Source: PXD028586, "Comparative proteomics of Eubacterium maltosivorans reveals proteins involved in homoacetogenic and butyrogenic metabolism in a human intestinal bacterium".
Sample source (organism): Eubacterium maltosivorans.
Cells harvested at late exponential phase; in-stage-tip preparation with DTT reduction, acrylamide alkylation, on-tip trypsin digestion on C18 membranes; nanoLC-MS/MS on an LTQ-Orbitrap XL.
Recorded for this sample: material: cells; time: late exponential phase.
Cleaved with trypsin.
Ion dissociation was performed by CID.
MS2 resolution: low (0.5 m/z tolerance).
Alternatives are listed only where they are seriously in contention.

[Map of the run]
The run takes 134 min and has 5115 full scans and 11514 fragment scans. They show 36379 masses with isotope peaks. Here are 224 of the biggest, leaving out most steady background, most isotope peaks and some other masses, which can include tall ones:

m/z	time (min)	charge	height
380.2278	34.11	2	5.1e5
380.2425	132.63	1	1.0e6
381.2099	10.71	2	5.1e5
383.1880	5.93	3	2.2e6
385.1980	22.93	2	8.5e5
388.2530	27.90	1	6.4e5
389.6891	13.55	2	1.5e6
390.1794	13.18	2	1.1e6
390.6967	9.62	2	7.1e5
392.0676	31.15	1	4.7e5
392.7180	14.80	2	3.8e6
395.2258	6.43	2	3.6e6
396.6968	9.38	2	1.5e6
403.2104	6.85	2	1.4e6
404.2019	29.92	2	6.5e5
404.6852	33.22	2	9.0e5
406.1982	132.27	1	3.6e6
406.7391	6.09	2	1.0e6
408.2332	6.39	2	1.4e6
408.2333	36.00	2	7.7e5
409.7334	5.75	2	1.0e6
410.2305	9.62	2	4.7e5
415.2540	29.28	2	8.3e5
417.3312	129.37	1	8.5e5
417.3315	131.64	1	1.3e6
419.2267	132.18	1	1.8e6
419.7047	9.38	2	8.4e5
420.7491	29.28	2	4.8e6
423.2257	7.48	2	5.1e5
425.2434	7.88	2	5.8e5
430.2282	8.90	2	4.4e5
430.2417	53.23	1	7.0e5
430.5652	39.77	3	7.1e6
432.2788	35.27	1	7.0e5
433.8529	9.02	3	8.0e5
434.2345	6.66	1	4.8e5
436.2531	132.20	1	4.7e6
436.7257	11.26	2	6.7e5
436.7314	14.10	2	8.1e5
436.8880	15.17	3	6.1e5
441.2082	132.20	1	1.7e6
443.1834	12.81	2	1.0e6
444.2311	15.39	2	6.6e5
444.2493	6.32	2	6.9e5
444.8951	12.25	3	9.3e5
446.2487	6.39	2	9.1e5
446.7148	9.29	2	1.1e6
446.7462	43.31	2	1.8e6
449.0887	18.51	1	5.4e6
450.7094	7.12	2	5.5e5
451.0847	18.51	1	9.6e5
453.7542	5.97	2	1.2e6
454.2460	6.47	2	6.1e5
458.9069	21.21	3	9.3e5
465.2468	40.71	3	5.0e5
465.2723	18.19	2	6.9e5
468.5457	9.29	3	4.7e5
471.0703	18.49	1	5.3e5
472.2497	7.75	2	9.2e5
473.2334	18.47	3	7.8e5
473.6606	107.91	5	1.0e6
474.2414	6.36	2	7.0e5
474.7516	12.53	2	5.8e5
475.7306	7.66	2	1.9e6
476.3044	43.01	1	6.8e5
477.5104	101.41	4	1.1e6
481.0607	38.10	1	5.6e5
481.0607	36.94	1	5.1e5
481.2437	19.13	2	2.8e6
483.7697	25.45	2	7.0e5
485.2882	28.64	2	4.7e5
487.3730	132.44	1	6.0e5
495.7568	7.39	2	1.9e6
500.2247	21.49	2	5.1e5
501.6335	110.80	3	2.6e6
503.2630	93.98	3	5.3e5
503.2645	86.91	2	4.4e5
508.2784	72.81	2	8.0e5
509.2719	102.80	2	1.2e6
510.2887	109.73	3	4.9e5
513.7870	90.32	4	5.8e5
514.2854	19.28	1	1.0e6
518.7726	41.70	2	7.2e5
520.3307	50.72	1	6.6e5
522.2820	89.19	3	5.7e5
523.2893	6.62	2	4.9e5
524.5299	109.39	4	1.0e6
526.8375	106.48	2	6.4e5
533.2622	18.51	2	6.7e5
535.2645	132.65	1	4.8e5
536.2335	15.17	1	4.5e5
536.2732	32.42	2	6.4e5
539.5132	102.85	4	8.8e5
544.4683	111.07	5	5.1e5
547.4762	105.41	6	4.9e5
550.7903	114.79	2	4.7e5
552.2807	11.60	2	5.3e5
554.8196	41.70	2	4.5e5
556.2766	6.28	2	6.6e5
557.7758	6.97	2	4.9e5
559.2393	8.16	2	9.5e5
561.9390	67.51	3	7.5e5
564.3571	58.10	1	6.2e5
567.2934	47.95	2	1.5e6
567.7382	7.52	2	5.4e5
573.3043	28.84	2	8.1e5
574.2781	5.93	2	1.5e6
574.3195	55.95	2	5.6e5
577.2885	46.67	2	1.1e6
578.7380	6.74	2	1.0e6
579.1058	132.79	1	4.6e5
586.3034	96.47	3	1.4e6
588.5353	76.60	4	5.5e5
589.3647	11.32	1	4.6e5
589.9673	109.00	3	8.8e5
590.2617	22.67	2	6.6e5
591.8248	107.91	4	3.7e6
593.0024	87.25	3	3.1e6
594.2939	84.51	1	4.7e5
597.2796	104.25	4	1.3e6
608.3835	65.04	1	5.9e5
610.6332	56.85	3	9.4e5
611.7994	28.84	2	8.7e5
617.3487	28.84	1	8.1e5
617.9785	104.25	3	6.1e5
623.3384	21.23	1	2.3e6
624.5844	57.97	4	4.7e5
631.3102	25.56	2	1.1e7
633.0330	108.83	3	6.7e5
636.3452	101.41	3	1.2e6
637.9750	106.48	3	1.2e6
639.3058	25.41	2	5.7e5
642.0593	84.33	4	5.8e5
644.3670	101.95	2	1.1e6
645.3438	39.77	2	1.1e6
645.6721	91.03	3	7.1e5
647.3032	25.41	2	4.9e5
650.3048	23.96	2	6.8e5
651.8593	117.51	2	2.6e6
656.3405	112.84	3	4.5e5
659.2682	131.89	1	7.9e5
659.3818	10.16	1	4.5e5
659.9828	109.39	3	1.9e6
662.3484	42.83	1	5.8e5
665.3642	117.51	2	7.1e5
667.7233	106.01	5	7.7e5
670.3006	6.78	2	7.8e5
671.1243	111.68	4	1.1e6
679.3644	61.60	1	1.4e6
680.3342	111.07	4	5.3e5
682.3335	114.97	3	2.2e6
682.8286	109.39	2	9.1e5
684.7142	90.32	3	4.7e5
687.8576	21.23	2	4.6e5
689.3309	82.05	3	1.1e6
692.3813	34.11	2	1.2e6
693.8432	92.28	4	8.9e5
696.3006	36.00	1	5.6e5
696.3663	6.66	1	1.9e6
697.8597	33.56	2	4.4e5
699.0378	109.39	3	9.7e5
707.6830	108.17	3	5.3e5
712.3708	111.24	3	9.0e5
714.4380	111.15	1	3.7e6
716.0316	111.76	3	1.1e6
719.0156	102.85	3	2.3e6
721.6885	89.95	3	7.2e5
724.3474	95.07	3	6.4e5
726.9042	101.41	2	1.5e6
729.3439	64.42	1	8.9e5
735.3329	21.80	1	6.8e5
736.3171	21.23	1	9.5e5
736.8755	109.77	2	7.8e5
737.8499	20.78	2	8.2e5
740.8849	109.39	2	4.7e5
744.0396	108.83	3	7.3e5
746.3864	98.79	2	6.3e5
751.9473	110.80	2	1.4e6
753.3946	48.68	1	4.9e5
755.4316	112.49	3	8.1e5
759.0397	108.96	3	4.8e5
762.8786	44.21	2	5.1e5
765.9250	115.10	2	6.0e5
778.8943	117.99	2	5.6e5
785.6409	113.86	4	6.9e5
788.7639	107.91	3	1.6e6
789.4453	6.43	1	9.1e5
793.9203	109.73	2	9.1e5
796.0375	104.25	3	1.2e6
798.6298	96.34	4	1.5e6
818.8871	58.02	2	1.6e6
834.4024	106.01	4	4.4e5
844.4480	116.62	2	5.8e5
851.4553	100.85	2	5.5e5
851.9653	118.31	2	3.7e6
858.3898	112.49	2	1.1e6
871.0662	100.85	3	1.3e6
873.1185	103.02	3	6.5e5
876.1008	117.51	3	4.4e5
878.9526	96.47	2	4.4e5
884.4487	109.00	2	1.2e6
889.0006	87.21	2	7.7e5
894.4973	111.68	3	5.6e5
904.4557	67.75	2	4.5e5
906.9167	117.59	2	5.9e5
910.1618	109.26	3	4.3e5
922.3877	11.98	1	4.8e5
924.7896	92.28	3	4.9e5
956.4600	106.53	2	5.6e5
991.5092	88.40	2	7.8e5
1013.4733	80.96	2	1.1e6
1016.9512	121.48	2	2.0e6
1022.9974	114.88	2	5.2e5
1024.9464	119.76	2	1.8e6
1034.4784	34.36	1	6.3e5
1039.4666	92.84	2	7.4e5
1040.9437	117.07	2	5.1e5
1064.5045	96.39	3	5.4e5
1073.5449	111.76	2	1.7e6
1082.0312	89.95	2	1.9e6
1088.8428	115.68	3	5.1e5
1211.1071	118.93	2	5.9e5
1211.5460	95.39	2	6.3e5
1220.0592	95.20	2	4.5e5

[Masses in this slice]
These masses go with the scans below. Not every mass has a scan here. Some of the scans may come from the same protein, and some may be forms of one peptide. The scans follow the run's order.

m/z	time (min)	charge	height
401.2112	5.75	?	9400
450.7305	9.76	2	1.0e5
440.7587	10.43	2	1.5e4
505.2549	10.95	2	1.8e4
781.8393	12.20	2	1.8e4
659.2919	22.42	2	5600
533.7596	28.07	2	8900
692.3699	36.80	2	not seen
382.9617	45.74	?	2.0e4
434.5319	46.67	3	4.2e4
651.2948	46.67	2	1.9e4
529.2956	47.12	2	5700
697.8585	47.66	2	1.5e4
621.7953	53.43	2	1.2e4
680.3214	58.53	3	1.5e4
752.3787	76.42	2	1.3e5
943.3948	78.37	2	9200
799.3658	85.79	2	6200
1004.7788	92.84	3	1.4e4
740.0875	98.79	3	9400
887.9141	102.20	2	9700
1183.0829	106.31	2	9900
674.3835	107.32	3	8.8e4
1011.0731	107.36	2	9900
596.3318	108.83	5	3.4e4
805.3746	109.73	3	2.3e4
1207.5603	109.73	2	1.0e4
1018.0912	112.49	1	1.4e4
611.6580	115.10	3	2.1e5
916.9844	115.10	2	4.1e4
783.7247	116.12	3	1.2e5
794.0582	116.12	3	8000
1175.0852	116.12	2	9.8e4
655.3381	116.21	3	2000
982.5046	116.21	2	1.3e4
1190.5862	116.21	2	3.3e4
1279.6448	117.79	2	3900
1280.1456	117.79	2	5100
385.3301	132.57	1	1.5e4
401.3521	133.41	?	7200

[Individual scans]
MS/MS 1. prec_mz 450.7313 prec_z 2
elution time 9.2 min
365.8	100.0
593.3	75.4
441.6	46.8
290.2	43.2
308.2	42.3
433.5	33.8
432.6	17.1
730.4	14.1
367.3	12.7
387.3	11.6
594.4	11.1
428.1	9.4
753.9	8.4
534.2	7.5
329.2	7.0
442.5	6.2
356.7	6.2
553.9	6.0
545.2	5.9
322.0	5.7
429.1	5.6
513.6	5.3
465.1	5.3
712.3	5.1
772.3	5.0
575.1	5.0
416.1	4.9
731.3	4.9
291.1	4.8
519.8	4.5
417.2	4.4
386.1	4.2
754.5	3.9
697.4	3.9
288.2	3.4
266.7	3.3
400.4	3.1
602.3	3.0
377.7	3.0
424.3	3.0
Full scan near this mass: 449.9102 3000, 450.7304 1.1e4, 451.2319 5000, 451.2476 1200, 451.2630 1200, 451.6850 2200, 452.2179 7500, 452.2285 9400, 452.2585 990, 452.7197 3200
Possible peptides:
* GIHPEYGK | almost certain, 99%
Peak labels: y6^2 (365.8); y5 (593.3); precursor-H2O^2 (441.6); b3-H2O (290.2); b3 (308.2); y6 (730.4); y3 (367.3); b4-H2O (387.3); y5 M+1 (594.4); b5 (534.2); y6-H2O (712.3); y6 M+1 (731.3); b7 (754.5); b6 (697.4)

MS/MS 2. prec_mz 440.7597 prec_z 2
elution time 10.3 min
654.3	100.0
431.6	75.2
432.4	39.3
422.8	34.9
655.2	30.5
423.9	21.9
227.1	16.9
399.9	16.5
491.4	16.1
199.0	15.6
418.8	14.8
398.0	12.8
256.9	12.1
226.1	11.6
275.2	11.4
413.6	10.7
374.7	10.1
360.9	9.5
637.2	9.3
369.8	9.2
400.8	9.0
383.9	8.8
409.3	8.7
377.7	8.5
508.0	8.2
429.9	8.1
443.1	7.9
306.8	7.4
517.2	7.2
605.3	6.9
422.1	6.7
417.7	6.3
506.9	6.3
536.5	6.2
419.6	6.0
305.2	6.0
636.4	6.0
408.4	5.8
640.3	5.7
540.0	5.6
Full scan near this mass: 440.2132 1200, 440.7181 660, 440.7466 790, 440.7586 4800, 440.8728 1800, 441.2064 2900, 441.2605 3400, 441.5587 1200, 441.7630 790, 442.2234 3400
Possible peptides:
* LIYSEKK | more likely than not, 70%
Peak labels: y5 (654.3); precursor-H2O^2 (431.6); y5 M+1 (655.2); b2 (227.1); y4 (491.4); a2 (199.0); y2 (275.2); y5-H2O (636.4)

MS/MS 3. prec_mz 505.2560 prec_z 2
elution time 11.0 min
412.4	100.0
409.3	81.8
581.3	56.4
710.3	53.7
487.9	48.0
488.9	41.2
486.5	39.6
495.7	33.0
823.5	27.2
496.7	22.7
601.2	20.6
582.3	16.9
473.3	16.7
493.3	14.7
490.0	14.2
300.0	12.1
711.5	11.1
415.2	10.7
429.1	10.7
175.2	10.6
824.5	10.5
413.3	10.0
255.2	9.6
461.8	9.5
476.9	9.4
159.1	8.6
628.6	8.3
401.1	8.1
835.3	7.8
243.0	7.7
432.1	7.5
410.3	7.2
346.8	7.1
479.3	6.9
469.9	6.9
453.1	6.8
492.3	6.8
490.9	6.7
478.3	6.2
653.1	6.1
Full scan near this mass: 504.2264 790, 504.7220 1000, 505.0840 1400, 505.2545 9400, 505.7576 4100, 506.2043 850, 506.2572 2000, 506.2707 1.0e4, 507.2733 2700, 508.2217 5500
Possible peptides:
* SVLEGDPHR | almost certain, 99%
Peak labels: y7^2 (412.4); y3 (409.3); y5 (581.3); y6 (710.3); y7 (823.5); b6 (601.2); y5 M+1 (582.3); b3 (300.0); y6 M+1 (711.5); b4 (429.1); y1 (175.2); y7 M+1 (824.5); y8^2 (461.8); a2 (159.1); b8 (835.3); y3 M+1 (410.3); y6-H2O^2 (346.8)

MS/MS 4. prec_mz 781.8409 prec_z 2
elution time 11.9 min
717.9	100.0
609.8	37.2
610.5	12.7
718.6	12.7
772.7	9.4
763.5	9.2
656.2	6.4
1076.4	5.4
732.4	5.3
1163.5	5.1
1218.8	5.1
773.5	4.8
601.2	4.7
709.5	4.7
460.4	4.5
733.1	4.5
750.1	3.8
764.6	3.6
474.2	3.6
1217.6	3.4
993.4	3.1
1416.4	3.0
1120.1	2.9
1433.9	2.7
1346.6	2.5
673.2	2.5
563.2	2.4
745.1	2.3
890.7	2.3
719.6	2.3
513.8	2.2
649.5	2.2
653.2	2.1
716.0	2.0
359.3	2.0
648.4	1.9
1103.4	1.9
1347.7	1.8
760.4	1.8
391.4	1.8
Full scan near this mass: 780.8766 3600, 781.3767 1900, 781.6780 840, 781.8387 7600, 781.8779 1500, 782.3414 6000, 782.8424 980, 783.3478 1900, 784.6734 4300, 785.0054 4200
Possible peptides:
* GAPC(+71.04)SDADESVNQAK | almost certain, 99%
Peak labels: y13^2 (717.9); precursor-H2O^2 (772.7); y10 (1076.4); y11 (1163.5); y4 (460.4); b12 (1217.6); b7 (673.2); b11 (1103.4)

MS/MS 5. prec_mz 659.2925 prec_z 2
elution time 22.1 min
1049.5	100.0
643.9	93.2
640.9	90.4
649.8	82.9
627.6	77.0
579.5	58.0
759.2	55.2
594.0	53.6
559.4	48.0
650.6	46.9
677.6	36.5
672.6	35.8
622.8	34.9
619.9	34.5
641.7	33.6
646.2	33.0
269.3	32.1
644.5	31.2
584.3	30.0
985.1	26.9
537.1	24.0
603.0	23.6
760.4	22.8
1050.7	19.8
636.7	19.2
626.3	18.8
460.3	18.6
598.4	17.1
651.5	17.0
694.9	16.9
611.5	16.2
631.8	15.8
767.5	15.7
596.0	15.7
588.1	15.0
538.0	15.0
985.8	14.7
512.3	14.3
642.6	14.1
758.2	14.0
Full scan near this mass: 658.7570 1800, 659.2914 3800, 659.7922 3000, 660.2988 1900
Possible peptides:
* MHDM(+15.99)DIPESVK | almost certain, 99%
Peak labels: y9 (1049.5); b6 (759.2); y10^2 (594.0); y5 (559.4); y6 (672.6); b5 (646.2); b2 (269.3); y9 M+1 (1050.7)

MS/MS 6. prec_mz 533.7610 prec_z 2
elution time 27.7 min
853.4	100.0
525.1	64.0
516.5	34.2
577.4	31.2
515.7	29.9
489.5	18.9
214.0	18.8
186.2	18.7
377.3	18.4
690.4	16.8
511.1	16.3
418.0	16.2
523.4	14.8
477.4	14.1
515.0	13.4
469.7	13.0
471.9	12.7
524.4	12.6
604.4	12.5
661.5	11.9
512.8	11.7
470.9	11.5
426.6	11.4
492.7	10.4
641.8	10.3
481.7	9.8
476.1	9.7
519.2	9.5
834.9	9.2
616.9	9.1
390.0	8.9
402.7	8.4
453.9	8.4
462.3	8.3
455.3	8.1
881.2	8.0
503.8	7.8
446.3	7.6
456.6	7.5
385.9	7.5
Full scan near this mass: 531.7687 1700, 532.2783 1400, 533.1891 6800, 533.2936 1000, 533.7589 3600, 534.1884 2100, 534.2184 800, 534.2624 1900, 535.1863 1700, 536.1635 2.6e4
Possible peptides:
* NVYLTEDGR | almost certain, 99%
Peak labels: y7 (853.4); precursor-H2O^2 (525.1); y5 (577.4); a2 (186.2); b3 (377.3); y6 (690.4)

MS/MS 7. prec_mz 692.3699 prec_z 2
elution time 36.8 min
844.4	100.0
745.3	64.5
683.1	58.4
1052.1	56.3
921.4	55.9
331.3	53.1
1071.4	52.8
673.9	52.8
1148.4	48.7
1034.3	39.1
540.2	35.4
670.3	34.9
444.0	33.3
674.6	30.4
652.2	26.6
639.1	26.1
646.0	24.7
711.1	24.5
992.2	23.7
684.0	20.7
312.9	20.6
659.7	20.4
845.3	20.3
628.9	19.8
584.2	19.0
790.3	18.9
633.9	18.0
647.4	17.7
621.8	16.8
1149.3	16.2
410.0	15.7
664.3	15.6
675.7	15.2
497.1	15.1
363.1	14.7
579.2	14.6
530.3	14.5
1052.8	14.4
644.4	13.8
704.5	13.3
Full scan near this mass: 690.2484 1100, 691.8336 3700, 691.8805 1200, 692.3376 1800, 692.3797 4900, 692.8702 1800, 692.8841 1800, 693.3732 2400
Possible peptides: no reliable match

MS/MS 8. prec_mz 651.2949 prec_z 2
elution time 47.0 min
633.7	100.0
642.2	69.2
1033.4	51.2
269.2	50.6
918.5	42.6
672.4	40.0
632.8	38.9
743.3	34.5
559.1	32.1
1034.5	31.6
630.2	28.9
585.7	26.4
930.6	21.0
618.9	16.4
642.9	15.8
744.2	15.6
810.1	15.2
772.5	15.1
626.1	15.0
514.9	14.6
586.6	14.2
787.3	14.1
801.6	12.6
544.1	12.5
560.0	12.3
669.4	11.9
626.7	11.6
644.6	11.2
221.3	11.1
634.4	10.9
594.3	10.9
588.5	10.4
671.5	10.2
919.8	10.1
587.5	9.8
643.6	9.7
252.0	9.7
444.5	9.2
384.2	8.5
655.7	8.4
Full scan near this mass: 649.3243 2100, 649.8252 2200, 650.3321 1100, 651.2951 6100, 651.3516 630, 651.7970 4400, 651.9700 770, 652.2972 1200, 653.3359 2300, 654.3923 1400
Relative to scan 5, the neutral mass is about 16.00 Da lighter. Shared peaks include that scan's b2, y5 and y6. Shifted by that mass, divided by the ion's charge: that scan's b5 to 630.2, b6 to 743.3, y9 to 1033.4, y10^2 to 585.7.
Possible peptides:
* MHDMDIPESVK | almost certain, 99%
Peak labels: precursor-H2O^2 (642.2); y9 (1033.4); b2 (269.2); y8 (918.5); y6 (672.4); b6 (743.3); y5 (559.1); y9 M+1 (1034.5); b5 (630.2); y10^2 (585.7); b6 M+1 (744.2); y7 (787.3); y5 M+1 (560.0); b3 (384.2)

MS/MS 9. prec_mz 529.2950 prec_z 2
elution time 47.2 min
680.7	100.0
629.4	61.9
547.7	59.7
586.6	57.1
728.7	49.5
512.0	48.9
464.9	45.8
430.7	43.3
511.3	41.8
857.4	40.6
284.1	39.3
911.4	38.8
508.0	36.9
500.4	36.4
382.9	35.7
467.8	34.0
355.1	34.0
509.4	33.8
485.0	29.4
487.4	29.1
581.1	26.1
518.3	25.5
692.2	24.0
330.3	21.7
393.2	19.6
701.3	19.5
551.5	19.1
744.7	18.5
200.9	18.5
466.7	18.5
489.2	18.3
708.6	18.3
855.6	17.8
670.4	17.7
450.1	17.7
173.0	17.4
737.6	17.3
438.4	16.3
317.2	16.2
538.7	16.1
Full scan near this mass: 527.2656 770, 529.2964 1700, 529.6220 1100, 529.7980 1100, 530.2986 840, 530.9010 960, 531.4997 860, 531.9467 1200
Possible peptides:
* AEEVAQGLLK | almost certain, 99%
Peak labels: y6 (629.4); y7 (728.7); y4 (430.7); y8 (857.4); b9 (911.4); b5 (500.4); b3 (330.3)

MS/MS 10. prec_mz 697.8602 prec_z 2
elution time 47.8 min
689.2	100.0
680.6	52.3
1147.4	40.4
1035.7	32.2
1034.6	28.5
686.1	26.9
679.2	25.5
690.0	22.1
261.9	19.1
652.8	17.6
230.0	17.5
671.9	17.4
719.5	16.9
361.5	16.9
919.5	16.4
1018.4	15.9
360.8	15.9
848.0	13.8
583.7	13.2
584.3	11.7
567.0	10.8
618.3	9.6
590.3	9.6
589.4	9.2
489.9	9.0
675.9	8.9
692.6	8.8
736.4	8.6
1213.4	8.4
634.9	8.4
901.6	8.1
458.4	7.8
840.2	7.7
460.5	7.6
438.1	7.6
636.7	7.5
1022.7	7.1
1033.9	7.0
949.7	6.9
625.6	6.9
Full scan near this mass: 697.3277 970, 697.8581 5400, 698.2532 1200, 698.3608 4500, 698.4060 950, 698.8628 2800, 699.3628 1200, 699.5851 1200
Possible peptides:
* NFVDAETLKETK | almost certain, 99%
Peak labels: precursor-H2O^2 (689.2); b10 (1147.4); y9 (1034.6); b2 (261.9); y6 (719.5); y8 (919.5); b9 (1018.4); y5 (618.3); y8^2 (460.5)

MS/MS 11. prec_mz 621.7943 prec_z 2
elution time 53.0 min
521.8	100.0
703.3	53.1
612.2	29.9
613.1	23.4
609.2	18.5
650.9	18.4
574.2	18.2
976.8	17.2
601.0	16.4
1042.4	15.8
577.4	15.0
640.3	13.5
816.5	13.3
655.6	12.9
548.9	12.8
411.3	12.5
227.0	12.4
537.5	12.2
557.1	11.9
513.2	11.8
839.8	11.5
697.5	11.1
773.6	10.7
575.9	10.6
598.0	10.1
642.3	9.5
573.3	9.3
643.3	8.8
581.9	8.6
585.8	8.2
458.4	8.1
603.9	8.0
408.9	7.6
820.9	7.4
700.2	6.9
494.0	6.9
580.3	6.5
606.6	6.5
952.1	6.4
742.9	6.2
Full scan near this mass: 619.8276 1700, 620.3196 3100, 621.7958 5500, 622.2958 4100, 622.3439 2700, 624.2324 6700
Possible peptides:
* EAPEIEYYTK | highly likely, 90%
Peak labels: y8^2 (521.8); y5 (703.3); y4 (574.2); y8 (1042.4); y6 (816.5); y3 (411.3); y6^2 (408.9)

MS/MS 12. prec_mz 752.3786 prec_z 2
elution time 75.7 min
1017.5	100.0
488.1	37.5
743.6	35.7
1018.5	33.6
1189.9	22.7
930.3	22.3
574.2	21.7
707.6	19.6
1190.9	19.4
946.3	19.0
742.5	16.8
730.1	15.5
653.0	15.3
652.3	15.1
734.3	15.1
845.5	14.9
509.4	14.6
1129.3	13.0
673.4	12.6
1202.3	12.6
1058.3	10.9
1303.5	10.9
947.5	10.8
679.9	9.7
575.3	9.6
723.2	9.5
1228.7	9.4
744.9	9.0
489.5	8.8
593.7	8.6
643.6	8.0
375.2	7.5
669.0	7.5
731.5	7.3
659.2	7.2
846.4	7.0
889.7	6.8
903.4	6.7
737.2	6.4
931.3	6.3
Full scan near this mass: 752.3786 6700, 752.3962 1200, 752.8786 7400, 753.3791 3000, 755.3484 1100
Possible peptides:
* SLLDETGDVGAAVEK | almost certain, 99%
Peak labels: precursor-H2O^2 (743.6); b9 (930.3); y6 (574.2); y10 (946.3); y13^2 (652.3); y9 (845.5); b12 (1129.3); y7 (673.4); b11 (1058.3); y13 (1303.5); y10 M+1 (947.5); y6 M+1 (575.3); b13 (1228.7); y3 (375.2); b6 (659.2); y9 M+1 (846.4); b9 M+1 (931.3)

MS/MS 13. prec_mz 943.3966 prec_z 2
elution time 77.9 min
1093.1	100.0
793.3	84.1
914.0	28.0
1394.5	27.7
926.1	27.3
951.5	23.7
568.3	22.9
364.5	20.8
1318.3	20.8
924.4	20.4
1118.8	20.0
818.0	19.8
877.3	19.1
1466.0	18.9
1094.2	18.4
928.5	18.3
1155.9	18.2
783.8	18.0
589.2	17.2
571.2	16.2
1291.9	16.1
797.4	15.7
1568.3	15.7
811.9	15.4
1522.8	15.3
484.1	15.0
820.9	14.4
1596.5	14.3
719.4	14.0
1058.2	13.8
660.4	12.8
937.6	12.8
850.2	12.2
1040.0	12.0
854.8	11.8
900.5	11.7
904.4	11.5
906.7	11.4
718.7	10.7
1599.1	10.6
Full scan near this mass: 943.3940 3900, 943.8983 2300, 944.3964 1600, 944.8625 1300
Possible peptides:
* FVAC(+71.04)NADEGDPGAFMDR | highly likely, 90%
Peak labels: b10 (1093.1); y7 (793.3); y13 (1394.5); y4 (568.3); b13 (1318.3); b5-NH3 (589.2); y14 (1568.3); b15 (1596.5)

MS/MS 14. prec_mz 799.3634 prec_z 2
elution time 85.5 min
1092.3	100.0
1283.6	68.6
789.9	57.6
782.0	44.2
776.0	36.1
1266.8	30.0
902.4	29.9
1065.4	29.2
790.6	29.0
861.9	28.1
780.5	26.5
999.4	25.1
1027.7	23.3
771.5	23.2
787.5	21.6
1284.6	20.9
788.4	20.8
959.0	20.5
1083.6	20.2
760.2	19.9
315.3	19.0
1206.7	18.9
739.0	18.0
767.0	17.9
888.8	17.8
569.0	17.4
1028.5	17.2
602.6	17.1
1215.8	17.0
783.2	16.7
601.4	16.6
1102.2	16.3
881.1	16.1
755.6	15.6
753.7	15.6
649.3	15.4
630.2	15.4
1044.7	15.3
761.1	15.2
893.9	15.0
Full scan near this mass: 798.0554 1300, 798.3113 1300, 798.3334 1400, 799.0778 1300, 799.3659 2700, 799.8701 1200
Possible peptides:
* WQFAYNADSPDGVK | almost certain, 99%
Peak labels: y12 (1283.6); precursor-H2O^2 (789.9); y9 (902.4); y10 or b9-H2O (1065.4); y12 M+1 (1284.6); b9 (1083.6); b2 (315.3); y11^2 (569.0)

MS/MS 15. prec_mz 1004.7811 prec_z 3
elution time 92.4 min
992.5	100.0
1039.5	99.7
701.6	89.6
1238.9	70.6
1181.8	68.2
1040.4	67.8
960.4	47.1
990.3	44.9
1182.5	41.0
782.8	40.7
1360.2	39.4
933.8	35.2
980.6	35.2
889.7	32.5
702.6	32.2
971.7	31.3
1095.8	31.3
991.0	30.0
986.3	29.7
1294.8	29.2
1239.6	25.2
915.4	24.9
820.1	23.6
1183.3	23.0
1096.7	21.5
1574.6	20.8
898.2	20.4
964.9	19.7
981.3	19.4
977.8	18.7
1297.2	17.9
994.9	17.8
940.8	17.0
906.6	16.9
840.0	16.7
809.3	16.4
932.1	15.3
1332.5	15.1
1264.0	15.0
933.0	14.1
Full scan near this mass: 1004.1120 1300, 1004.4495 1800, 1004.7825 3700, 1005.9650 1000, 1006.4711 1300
Possible peptides:
* EYLENGNIVNSVNYPNCSMGVCNSVHR | highly likely, 90%
Peak labels: y22^2 (1182.5); y17^2 (933.8); y23^2 (1239.6); b8-H2O (915.4); b12 (1332.5)

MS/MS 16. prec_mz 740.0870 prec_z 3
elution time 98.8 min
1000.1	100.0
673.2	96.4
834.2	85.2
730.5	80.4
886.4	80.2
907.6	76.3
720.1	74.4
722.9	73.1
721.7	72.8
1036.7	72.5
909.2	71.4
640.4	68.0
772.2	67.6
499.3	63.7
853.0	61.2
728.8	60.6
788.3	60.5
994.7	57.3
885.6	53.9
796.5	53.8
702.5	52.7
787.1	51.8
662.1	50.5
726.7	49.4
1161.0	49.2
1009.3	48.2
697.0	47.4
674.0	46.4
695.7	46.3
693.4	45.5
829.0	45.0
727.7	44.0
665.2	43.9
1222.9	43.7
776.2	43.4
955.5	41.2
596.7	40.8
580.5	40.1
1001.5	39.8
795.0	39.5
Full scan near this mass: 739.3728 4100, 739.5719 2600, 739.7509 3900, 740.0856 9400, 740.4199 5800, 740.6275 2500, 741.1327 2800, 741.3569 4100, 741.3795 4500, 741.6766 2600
Possible peptides:
* LSVTLIEHTPEPEKLVAAAAK with an M+1 precursor | about even, 45%
Peak labels: y19^3 (673.2); y17^2 (909.2); y18^3 (640.4); y10^2 (499.3); y16^2 (853.0); b14^2 (788.3); b9 (994.7); y19^2 (1009.3)

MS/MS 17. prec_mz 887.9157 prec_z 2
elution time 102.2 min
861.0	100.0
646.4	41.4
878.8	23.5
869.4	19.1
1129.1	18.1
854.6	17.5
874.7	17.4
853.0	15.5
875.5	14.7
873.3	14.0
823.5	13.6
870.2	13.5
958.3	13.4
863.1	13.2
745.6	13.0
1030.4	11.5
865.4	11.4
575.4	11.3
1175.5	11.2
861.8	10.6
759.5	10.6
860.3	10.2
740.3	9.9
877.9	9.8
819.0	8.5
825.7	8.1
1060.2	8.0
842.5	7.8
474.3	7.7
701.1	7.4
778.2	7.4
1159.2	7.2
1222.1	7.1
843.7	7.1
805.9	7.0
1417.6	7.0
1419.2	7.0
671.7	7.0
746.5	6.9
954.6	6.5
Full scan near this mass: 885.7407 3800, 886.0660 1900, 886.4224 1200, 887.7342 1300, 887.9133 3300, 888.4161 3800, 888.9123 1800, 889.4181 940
Possible peptides:
* AIGNDEDWEVATDALR | almost certain, 99%
Peak labels: y6 (646.4); precursor-H2O^2 (878.8); y8 (874.7); y7 (745.6); b9 (1030.4); y5 (575.4); y10 (1175.5); y4 (474.3); y7 M+1 (746.5)

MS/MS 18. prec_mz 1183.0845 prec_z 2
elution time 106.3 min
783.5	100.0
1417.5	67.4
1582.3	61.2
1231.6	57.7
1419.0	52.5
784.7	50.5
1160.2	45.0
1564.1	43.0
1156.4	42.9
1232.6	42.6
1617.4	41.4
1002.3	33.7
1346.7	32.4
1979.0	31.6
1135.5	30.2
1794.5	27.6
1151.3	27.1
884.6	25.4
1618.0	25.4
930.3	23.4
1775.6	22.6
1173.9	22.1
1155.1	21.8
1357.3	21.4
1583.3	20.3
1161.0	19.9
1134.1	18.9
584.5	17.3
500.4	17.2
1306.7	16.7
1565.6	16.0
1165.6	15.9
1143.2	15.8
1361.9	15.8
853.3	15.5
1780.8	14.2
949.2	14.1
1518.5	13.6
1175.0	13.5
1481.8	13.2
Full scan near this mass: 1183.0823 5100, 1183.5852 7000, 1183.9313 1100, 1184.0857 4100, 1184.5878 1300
Possible peptides:
* LLDENYTVADAM(+15.99)ETPDAILVR | almost certain, 99%
Peak labels: y7 (783.5); y13 (1417.5); y11 (1231.6); y7 M+1 (784.7); y10 (1160.2); y11 M+1 (1232.6); y12 (1346.7); b18 (1979.0); b16 (1794.5); y8 (884.6); y15 (1618.0); b8-H2O (930.3); precursor-H2O^2 (1173.9); y4 (500.4); b14-NH3 (1565.6); y16 (1780.8); b13 (1481.8)

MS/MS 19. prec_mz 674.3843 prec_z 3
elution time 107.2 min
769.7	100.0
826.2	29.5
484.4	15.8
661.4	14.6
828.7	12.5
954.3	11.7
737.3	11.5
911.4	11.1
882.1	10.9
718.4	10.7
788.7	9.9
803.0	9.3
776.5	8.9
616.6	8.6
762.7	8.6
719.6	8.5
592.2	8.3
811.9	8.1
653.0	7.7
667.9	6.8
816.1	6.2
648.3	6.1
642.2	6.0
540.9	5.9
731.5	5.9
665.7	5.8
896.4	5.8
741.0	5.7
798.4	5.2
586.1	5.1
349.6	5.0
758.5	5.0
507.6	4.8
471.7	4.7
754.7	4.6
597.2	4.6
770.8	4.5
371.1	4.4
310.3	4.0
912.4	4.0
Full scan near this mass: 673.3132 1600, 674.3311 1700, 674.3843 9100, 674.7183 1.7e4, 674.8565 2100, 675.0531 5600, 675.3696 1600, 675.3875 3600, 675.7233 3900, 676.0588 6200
Possible peptides:
* ISGLLPGYPLVLHGSSSVPK | highly likely, 90%
Peak labels: y15^2 (769.7); y16^2 (826.2); b5 (484.4); y7 (661.4); y19^2 (954.3); y9 or y18^2 (911.4); y8 (798.4); b4 (371.1)

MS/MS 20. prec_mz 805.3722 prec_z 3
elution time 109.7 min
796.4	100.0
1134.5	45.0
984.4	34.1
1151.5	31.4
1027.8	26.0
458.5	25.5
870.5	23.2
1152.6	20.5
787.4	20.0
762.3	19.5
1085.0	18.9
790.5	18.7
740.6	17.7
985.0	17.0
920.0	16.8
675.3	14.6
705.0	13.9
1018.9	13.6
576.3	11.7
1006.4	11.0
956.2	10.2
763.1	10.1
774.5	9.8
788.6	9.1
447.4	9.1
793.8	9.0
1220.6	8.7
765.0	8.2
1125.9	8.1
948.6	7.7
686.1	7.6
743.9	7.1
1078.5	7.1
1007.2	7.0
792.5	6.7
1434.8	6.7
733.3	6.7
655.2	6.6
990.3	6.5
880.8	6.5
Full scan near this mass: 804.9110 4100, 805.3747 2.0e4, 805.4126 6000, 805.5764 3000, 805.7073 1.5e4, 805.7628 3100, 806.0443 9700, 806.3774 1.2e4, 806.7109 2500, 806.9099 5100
Possible peptides:
* NKGEWAYTMIDVDSEVESNVK | almost certain, 99%
Peak labels: b20^2 (1134.5); b17^2 (984.4); b18^2 (1027.8); b15^2 (870.5); y7-NH3 (787.4); b13^2 (762.3); b19^2 (1085.0); b16^2 (920.0); y6 (675.3); b12^2 (705.0); b18-H2O^2 (1018.9); y5 (576.3); y9 (1006.4); y14-H2O^2 (774.5); y4 (447.4); y11 (1220.6); b20-H2O^2 or b20-NH3^2 (1125.9); b6 (686.1); y9 M+1 (1007.2); y13^2 (733.3); b11^2 (655.2)

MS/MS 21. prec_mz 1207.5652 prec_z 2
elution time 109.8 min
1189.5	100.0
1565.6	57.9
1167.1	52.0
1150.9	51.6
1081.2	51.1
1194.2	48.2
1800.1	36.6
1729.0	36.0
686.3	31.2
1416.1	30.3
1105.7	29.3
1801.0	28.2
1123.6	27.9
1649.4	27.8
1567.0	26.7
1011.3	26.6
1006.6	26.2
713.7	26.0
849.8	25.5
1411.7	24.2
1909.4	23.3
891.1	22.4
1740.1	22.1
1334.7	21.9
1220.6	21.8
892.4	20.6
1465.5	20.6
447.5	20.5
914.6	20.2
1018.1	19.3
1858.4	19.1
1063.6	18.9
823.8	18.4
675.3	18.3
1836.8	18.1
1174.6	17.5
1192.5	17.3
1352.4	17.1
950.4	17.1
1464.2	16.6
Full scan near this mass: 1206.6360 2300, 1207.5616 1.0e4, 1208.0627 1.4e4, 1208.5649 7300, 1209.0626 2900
The same neutral mass as scan 20, in a different charge state and at about the same time. Shared peaks include that scan's b6, y4, y6, y9 and y11.
Possible peptides:
* NKGEWAYTMIDVDSEVESNVK | almost certain, 99%
Peak labels: y14 (1565.6); y20^2 (1150.9); y16 (1800.1); y15 (1729.0); b6 (686.3); y10 (1105.7); y16 M+1 (1801.0); y9 (1006.6); b15 (1740.1); y11 (1220.6); y4 (447.5); b9-H2O (1063.6); y6 (675.3); b8 (950.4)

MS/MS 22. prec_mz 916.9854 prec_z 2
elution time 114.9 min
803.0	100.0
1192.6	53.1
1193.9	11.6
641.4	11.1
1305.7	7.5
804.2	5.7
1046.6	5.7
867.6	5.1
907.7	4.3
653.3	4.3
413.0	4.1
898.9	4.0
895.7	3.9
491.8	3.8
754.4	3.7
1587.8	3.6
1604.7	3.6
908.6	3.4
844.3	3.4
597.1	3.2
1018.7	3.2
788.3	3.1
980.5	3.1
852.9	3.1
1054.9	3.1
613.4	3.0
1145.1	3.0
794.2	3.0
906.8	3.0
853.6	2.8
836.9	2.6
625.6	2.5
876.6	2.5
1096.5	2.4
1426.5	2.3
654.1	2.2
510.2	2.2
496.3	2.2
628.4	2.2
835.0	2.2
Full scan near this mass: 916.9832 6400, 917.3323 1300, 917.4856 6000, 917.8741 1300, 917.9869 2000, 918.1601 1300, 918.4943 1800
Possible peptides:
* VEPSDIPELVEEHLVK | almost certain, 99%
Peak labels: y14^2 (803.0); y10 (1192.6); b6 (641.4); y11 (1305.7); y11^2 (653.3); y6 (754.4); y10^2 (597.1); b9 (980.5); a6 (613.4); b5-H2O (510.2); y4 (496.3)

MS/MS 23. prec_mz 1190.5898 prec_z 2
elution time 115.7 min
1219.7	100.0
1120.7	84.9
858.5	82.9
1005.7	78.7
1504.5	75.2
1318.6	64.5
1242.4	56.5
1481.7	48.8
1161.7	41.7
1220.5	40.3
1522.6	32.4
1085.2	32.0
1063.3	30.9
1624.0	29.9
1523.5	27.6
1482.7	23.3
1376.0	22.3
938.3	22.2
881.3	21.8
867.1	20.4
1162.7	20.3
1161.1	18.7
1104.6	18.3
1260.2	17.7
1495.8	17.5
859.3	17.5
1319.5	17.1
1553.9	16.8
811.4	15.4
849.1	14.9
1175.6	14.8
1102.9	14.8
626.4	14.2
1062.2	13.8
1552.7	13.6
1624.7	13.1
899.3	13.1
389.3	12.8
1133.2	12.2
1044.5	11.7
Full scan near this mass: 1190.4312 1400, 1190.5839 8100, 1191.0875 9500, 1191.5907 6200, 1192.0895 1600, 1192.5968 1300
Possible peptides:
* AALEDGTVAAYVVDFPNEETLR | highly likely, 90%
Peak labels: y10 (1219.7); y9 (1120.7); y7 (858.5); y8 (1005.7); y11 (1318.6); y12 (1481.7); b12 (1161.7); y10 M+1 (1220.5); b15 (1522.6); y19^2 (1063.3); y14 (1624.0); b15 M+1 (1523.5); y12 M+1 (1482.7); b12 M+1 (1162.7); y11 M+1 (1319.5); y13 (1552.7); b10 (899.3); y3 (389.3); b11-H2O (1044.5)

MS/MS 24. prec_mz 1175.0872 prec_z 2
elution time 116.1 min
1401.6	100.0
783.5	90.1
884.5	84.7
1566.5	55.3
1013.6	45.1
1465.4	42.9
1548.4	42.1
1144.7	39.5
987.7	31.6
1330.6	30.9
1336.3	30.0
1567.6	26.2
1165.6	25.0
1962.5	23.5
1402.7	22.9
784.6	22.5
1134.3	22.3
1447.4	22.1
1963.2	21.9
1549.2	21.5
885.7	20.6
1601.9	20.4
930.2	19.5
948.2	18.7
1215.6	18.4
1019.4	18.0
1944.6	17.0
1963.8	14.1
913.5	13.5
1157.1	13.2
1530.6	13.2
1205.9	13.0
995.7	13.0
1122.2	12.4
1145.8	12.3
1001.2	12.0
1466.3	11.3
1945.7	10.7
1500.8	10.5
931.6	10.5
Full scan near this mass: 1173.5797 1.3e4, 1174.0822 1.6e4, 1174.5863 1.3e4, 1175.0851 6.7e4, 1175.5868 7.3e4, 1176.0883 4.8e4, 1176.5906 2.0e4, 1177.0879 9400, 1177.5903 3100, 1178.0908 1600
Relative to scan 18, this peptide measures about 15.99 Da lighter. Shared peaks include that scan's y7 and y8. Shifted by that mass: that scan's b13 to 1465.4, y10 to 1144.7, y11 to 1215.6, y12 to 1330.6, y13 to 1401.6.
Possible peptides:
* LLDENYTVADAMETPDAILVR | almost certain, 99%
Peak labels: y13 (1401.6); y7 (783.5); y8 (884.5); b14 (1566.5); y9 (1013.6); b13 (1465.4); y10 (1144.7); y12 (1330.6); b12 (1336.3); b14 M+1 (1567.6); y13 M+1 (1402.7); y7 M+1 (784.6); b10 (1134.3); y15 (1601.9); b8 (948.2); y11 (1215.6); b9 (1019.4); y18-H2O^2 or y9-H2O (995.7); y10 M+1 (1145.8); b13 M+1 (1466.3); y14 (1500.8)

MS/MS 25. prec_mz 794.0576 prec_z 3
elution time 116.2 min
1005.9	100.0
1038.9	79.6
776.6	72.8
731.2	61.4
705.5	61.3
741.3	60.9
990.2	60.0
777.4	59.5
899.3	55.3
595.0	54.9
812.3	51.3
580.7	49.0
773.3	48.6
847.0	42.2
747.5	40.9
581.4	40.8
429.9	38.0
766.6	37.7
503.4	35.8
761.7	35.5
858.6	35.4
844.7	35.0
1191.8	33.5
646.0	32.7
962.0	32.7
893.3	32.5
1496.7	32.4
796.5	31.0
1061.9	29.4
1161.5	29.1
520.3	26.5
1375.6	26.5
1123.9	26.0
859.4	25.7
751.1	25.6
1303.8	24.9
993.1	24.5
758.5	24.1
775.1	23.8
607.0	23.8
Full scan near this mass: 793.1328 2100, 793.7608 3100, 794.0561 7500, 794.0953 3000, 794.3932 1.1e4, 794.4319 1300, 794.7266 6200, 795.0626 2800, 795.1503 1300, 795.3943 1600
Same neutral mass as scan 23, in a different charge state and at about the same time. The peaks in common include that scan's b12, y7 and y8.
Possible peptides:
* AALEDGTVAAYVVDFPNEETLR | highly likely, 90%
Peak labels: y8 (1005.9); y13^2 (777.4); y7^2 (429.9); y8^2 (503.4); y6 (761.7); y7 (858.6); b12 (1161.5); b14 (1375.6)

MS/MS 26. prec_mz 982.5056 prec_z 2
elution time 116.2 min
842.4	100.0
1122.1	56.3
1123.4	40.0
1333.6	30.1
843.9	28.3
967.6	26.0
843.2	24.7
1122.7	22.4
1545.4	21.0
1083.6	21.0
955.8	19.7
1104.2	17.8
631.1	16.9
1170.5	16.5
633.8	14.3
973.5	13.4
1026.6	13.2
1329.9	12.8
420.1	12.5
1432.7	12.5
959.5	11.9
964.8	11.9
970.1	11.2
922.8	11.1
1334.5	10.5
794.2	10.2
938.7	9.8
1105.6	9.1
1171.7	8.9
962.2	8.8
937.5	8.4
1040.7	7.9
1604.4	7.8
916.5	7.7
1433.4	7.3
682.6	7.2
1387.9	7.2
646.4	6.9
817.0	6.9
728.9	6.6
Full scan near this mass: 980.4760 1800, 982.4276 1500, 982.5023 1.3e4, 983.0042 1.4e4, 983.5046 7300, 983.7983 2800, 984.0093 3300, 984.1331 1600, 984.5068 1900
Possible peptides:
* MLDGDVYSGAIPVLLSEGK | almost certain, 99%
Peak labels: y8 (842.4); b11 (1122.1); y13 (1333.6); y11 (1083.6); b6 (631.1); y12 (1170.5); precursor-H2O^2 (973.5); y10 (1026.6); y4 (420.1); y14 (1432.7); y13 M+1 (1334.5); b7 (794.2); y12 M+1 (1171.7); y9-H2O (937.5); y6 (646.4)

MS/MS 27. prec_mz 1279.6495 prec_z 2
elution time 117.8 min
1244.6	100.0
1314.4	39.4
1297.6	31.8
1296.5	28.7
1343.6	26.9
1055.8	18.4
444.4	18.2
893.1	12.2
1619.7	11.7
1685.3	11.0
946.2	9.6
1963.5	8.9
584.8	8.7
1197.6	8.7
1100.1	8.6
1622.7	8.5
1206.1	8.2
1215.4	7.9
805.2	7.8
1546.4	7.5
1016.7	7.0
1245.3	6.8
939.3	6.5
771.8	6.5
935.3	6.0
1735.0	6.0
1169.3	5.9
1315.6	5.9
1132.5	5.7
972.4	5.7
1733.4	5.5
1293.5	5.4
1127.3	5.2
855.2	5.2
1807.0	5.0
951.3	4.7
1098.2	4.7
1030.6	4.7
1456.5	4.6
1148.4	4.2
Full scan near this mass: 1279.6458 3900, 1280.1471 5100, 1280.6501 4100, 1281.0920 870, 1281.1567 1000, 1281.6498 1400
Possible peptides:
* YVTEGQFNYIVPYEIANIPEAK | highly likely, 90%
Peak labels: y11 (1244.6); b11 (1314.4); b11-NH3 (1297.6); b11-H2O (1296.5); y12 (1343.6); y4 (444.4); y14 (1619.7); b10-H2O (1197.6); b10 (1215.4); b8 (939.3); y8 (855.2); y19^2 (1098.2); y13 (1456.5); y20^2 (1148.4)

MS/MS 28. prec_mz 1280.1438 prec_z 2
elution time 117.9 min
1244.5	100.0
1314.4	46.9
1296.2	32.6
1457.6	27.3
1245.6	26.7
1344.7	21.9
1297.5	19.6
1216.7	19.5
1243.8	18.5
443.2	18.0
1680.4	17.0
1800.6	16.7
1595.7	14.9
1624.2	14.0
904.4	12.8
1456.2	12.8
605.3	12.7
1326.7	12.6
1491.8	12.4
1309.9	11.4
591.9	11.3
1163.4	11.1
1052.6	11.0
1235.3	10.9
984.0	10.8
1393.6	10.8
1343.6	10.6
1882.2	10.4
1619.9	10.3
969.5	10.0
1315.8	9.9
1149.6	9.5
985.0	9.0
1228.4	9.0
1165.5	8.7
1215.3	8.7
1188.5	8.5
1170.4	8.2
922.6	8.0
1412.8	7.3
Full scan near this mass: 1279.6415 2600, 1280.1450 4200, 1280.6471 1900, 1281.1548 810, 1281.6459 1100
Possible peptides:
* YVTEGQFNYIVPYEIANIPEAK with an M+1 precursor | about even, 45%
* YVTEGQFNYIVPYEIAN(+0.98)IPEAK | less likely, 10%
Peak labels for the first candidate: y11 (1244.5); b11 (1314.4); y11 M+1 (1245.6); b11-NH3 (1297.5); y12-NH3 (1326.7); b12-H2O (1393.6); y12 (1343.6); y14 (1619.9); b8-NH3 (922.6)

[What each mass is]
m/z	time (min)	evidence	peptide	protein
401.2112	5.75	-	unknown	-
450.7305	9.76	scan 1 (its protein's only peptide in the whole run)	GIHPEYGK	rpmE (rests on one peptide)
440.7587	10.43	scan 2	LIYSEKK (uncertain)	4Fe-4S dicluster domain-containing protein (A0A4P9CDH4), if the peptide is right
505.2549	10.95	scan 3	SVLEGDPHR	4Fe-4S dicluster domain-containing protein (A0A4P9CDH4)
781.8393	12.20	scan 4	GAPC(+71.04)SDADESVNQAK	TIR domain-containing protein (A0A4P9CCJ3)
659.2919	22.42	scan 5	MHDM(+15.99)DIPESVK	D-3-phosphoglycerate dehydrogenase (A0A4P9CDB3)
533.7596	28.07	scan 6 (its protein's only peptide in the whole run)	NVYLTEDGR	MarR family transcriptional regulator (A0A4P9CCP0) (rests on one peptide)
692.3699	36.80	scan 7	unknown	-
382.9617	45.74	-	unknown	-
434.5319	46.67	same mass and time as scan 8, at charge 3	MHDMDIPESVK	D-3-phosphoglycerate dehydrogenase (A0A4P9CDB3)
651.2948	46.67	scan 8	MHDMDIPESVK	D-3-phosphoglycerate dehydrogenase (A0A4P9CDB3)
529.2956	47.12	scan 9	AEEVAQGLLK	Amino acid ABC transporter ATP-binding protein (A0A2A5T8G1)
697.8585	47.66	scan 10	NFVDAETLKETK	D-3-phosphoglycerate dehydrogenase (A0A4P9CDB3)
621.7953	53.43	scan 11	EAPEIEYYTK	thrS
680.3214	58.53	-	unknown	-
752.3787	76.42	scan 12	SLLDETGDVGAAVEK	D-3-phosphoglycerate dehydrogenase (A0A4P9CDB3)
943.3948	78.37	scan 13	FVAC(+71.04)NADEGDPGAFMDR	4Fe-4S dicluster domain-containing protein (A0A4P9CDH4)
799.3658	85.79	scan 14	WQFAYNADSPDGVK	4Fe-4S dicluster domain-containing protein (A0A4P9CDH4)
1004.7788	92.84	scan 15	EYLENGNIVNSVNYPNCSMGVCNSVHR	D-3-phosphoglycerate dehydrogenase (A0A4P9CDB3)
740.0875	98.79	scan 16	LSVTLIEHTPEPEKLVAAAAK with an M+1 precursor (only a guess)	thyX, if the peptide is right
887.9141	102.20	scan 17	AIGNDEDWEVATDALR	thrS
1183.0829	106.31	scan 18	LLDENYTVADAM(+15.99)ETPDAILVR	D-3-phosphoglycerate dehydrogenase (A0A4P9CDB3)
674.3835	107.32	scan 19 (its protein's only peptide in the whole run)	ISGLLPGYPLVLHGSSSVPK	fba (rests on one peptide)
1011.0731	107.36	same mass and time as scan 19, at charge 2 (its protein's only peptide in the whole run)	ISGLLPGYPLVLHGSSSVPK	fba (rests on one peptide)
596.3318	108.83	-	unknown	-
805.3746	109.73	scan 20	NKGEWAYTMIDVDSEVESNVK	D-3-phosphoglycerate dehydrogenase (A0A4P9CDB3)
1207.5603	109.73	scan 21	NKGEWAYTMIDVDSEVESNVK	D-3-phosphoglycerate dehydrogenase (A0A4P9CDB3)
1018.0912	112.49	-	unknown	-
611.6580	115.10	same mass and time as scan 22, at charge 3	VEPSDIPELVEEHLVK	4Fe-4S dicluster domain-containing protein (A0A4P9CDH4)
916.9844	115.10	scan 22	VEPSDIPELVEEHLVK	4Fe-4S dicluster domain-containing protein (A0A4P9CDH4)
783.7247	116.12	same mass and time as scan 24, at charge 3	LLDENYTVADAMETPDAILVR	D-3-phosphoglycerate dehydrogenase (A0A4P9CDB3)
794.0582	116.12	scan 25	AALEDGTVAAYVVDFPNEETLR	D-3-phosphoglycerate dehydrogenase (A0A4P9CDB3)
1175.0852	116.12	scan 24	LLDENYTVADAMETPDAILVR	D-3-phosphoglycerate dehydrogenase (A0A4P9CDB3)
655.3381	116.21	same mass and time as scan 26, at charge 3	MLDGDVYSGAIPVLLSEGK	mltG
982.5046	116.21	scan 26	MLDGDVYSGAIPVLLSEGK	mltG
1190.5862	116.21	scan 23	AALEDGTVAAYVVDFPNEETLR	D-3-phosphoglycerate dehydrogenase (A0A4P9CDB3)
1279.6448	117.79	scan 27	YVTEGQFNYIVPYEIANIPEAK	thyX
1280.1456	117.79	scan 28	YVTEGQFNYIVPYEIANIPEAK with an M+1 precursor (only a guess)	thyX, if the peptide is right
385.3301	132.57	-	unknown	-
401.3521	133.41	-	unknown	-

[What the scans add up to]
- Scans 3, 13, 14 and 22: 4 peptides of 4Fe-4S dicluster domain-containing protein (CPZ25_017170, A0A4P9CDH4). These scans cover residues 70-85 and 178-217 of its 599 residues. Scan 2 may belong here too.
- Scans 5, 8, 10, 12, 15, 18, 20, 21, 23, 24 and 25: 7 peptides of D-3-phosphoglycerate dehydrogenase (CPZ25_016590, A0A4P9CDB3). These scans cover residues 18-38, 42-52, 111-125, 210-221, 242-263, 294-320 and 353-373 of its 389 residues.
- Scans 11 and 17: 2 peptides of Threonine--tRNA ligase (thrS, A0A4P9C758). These scans cover residues 129-138 and 424-439 of its 637 residues.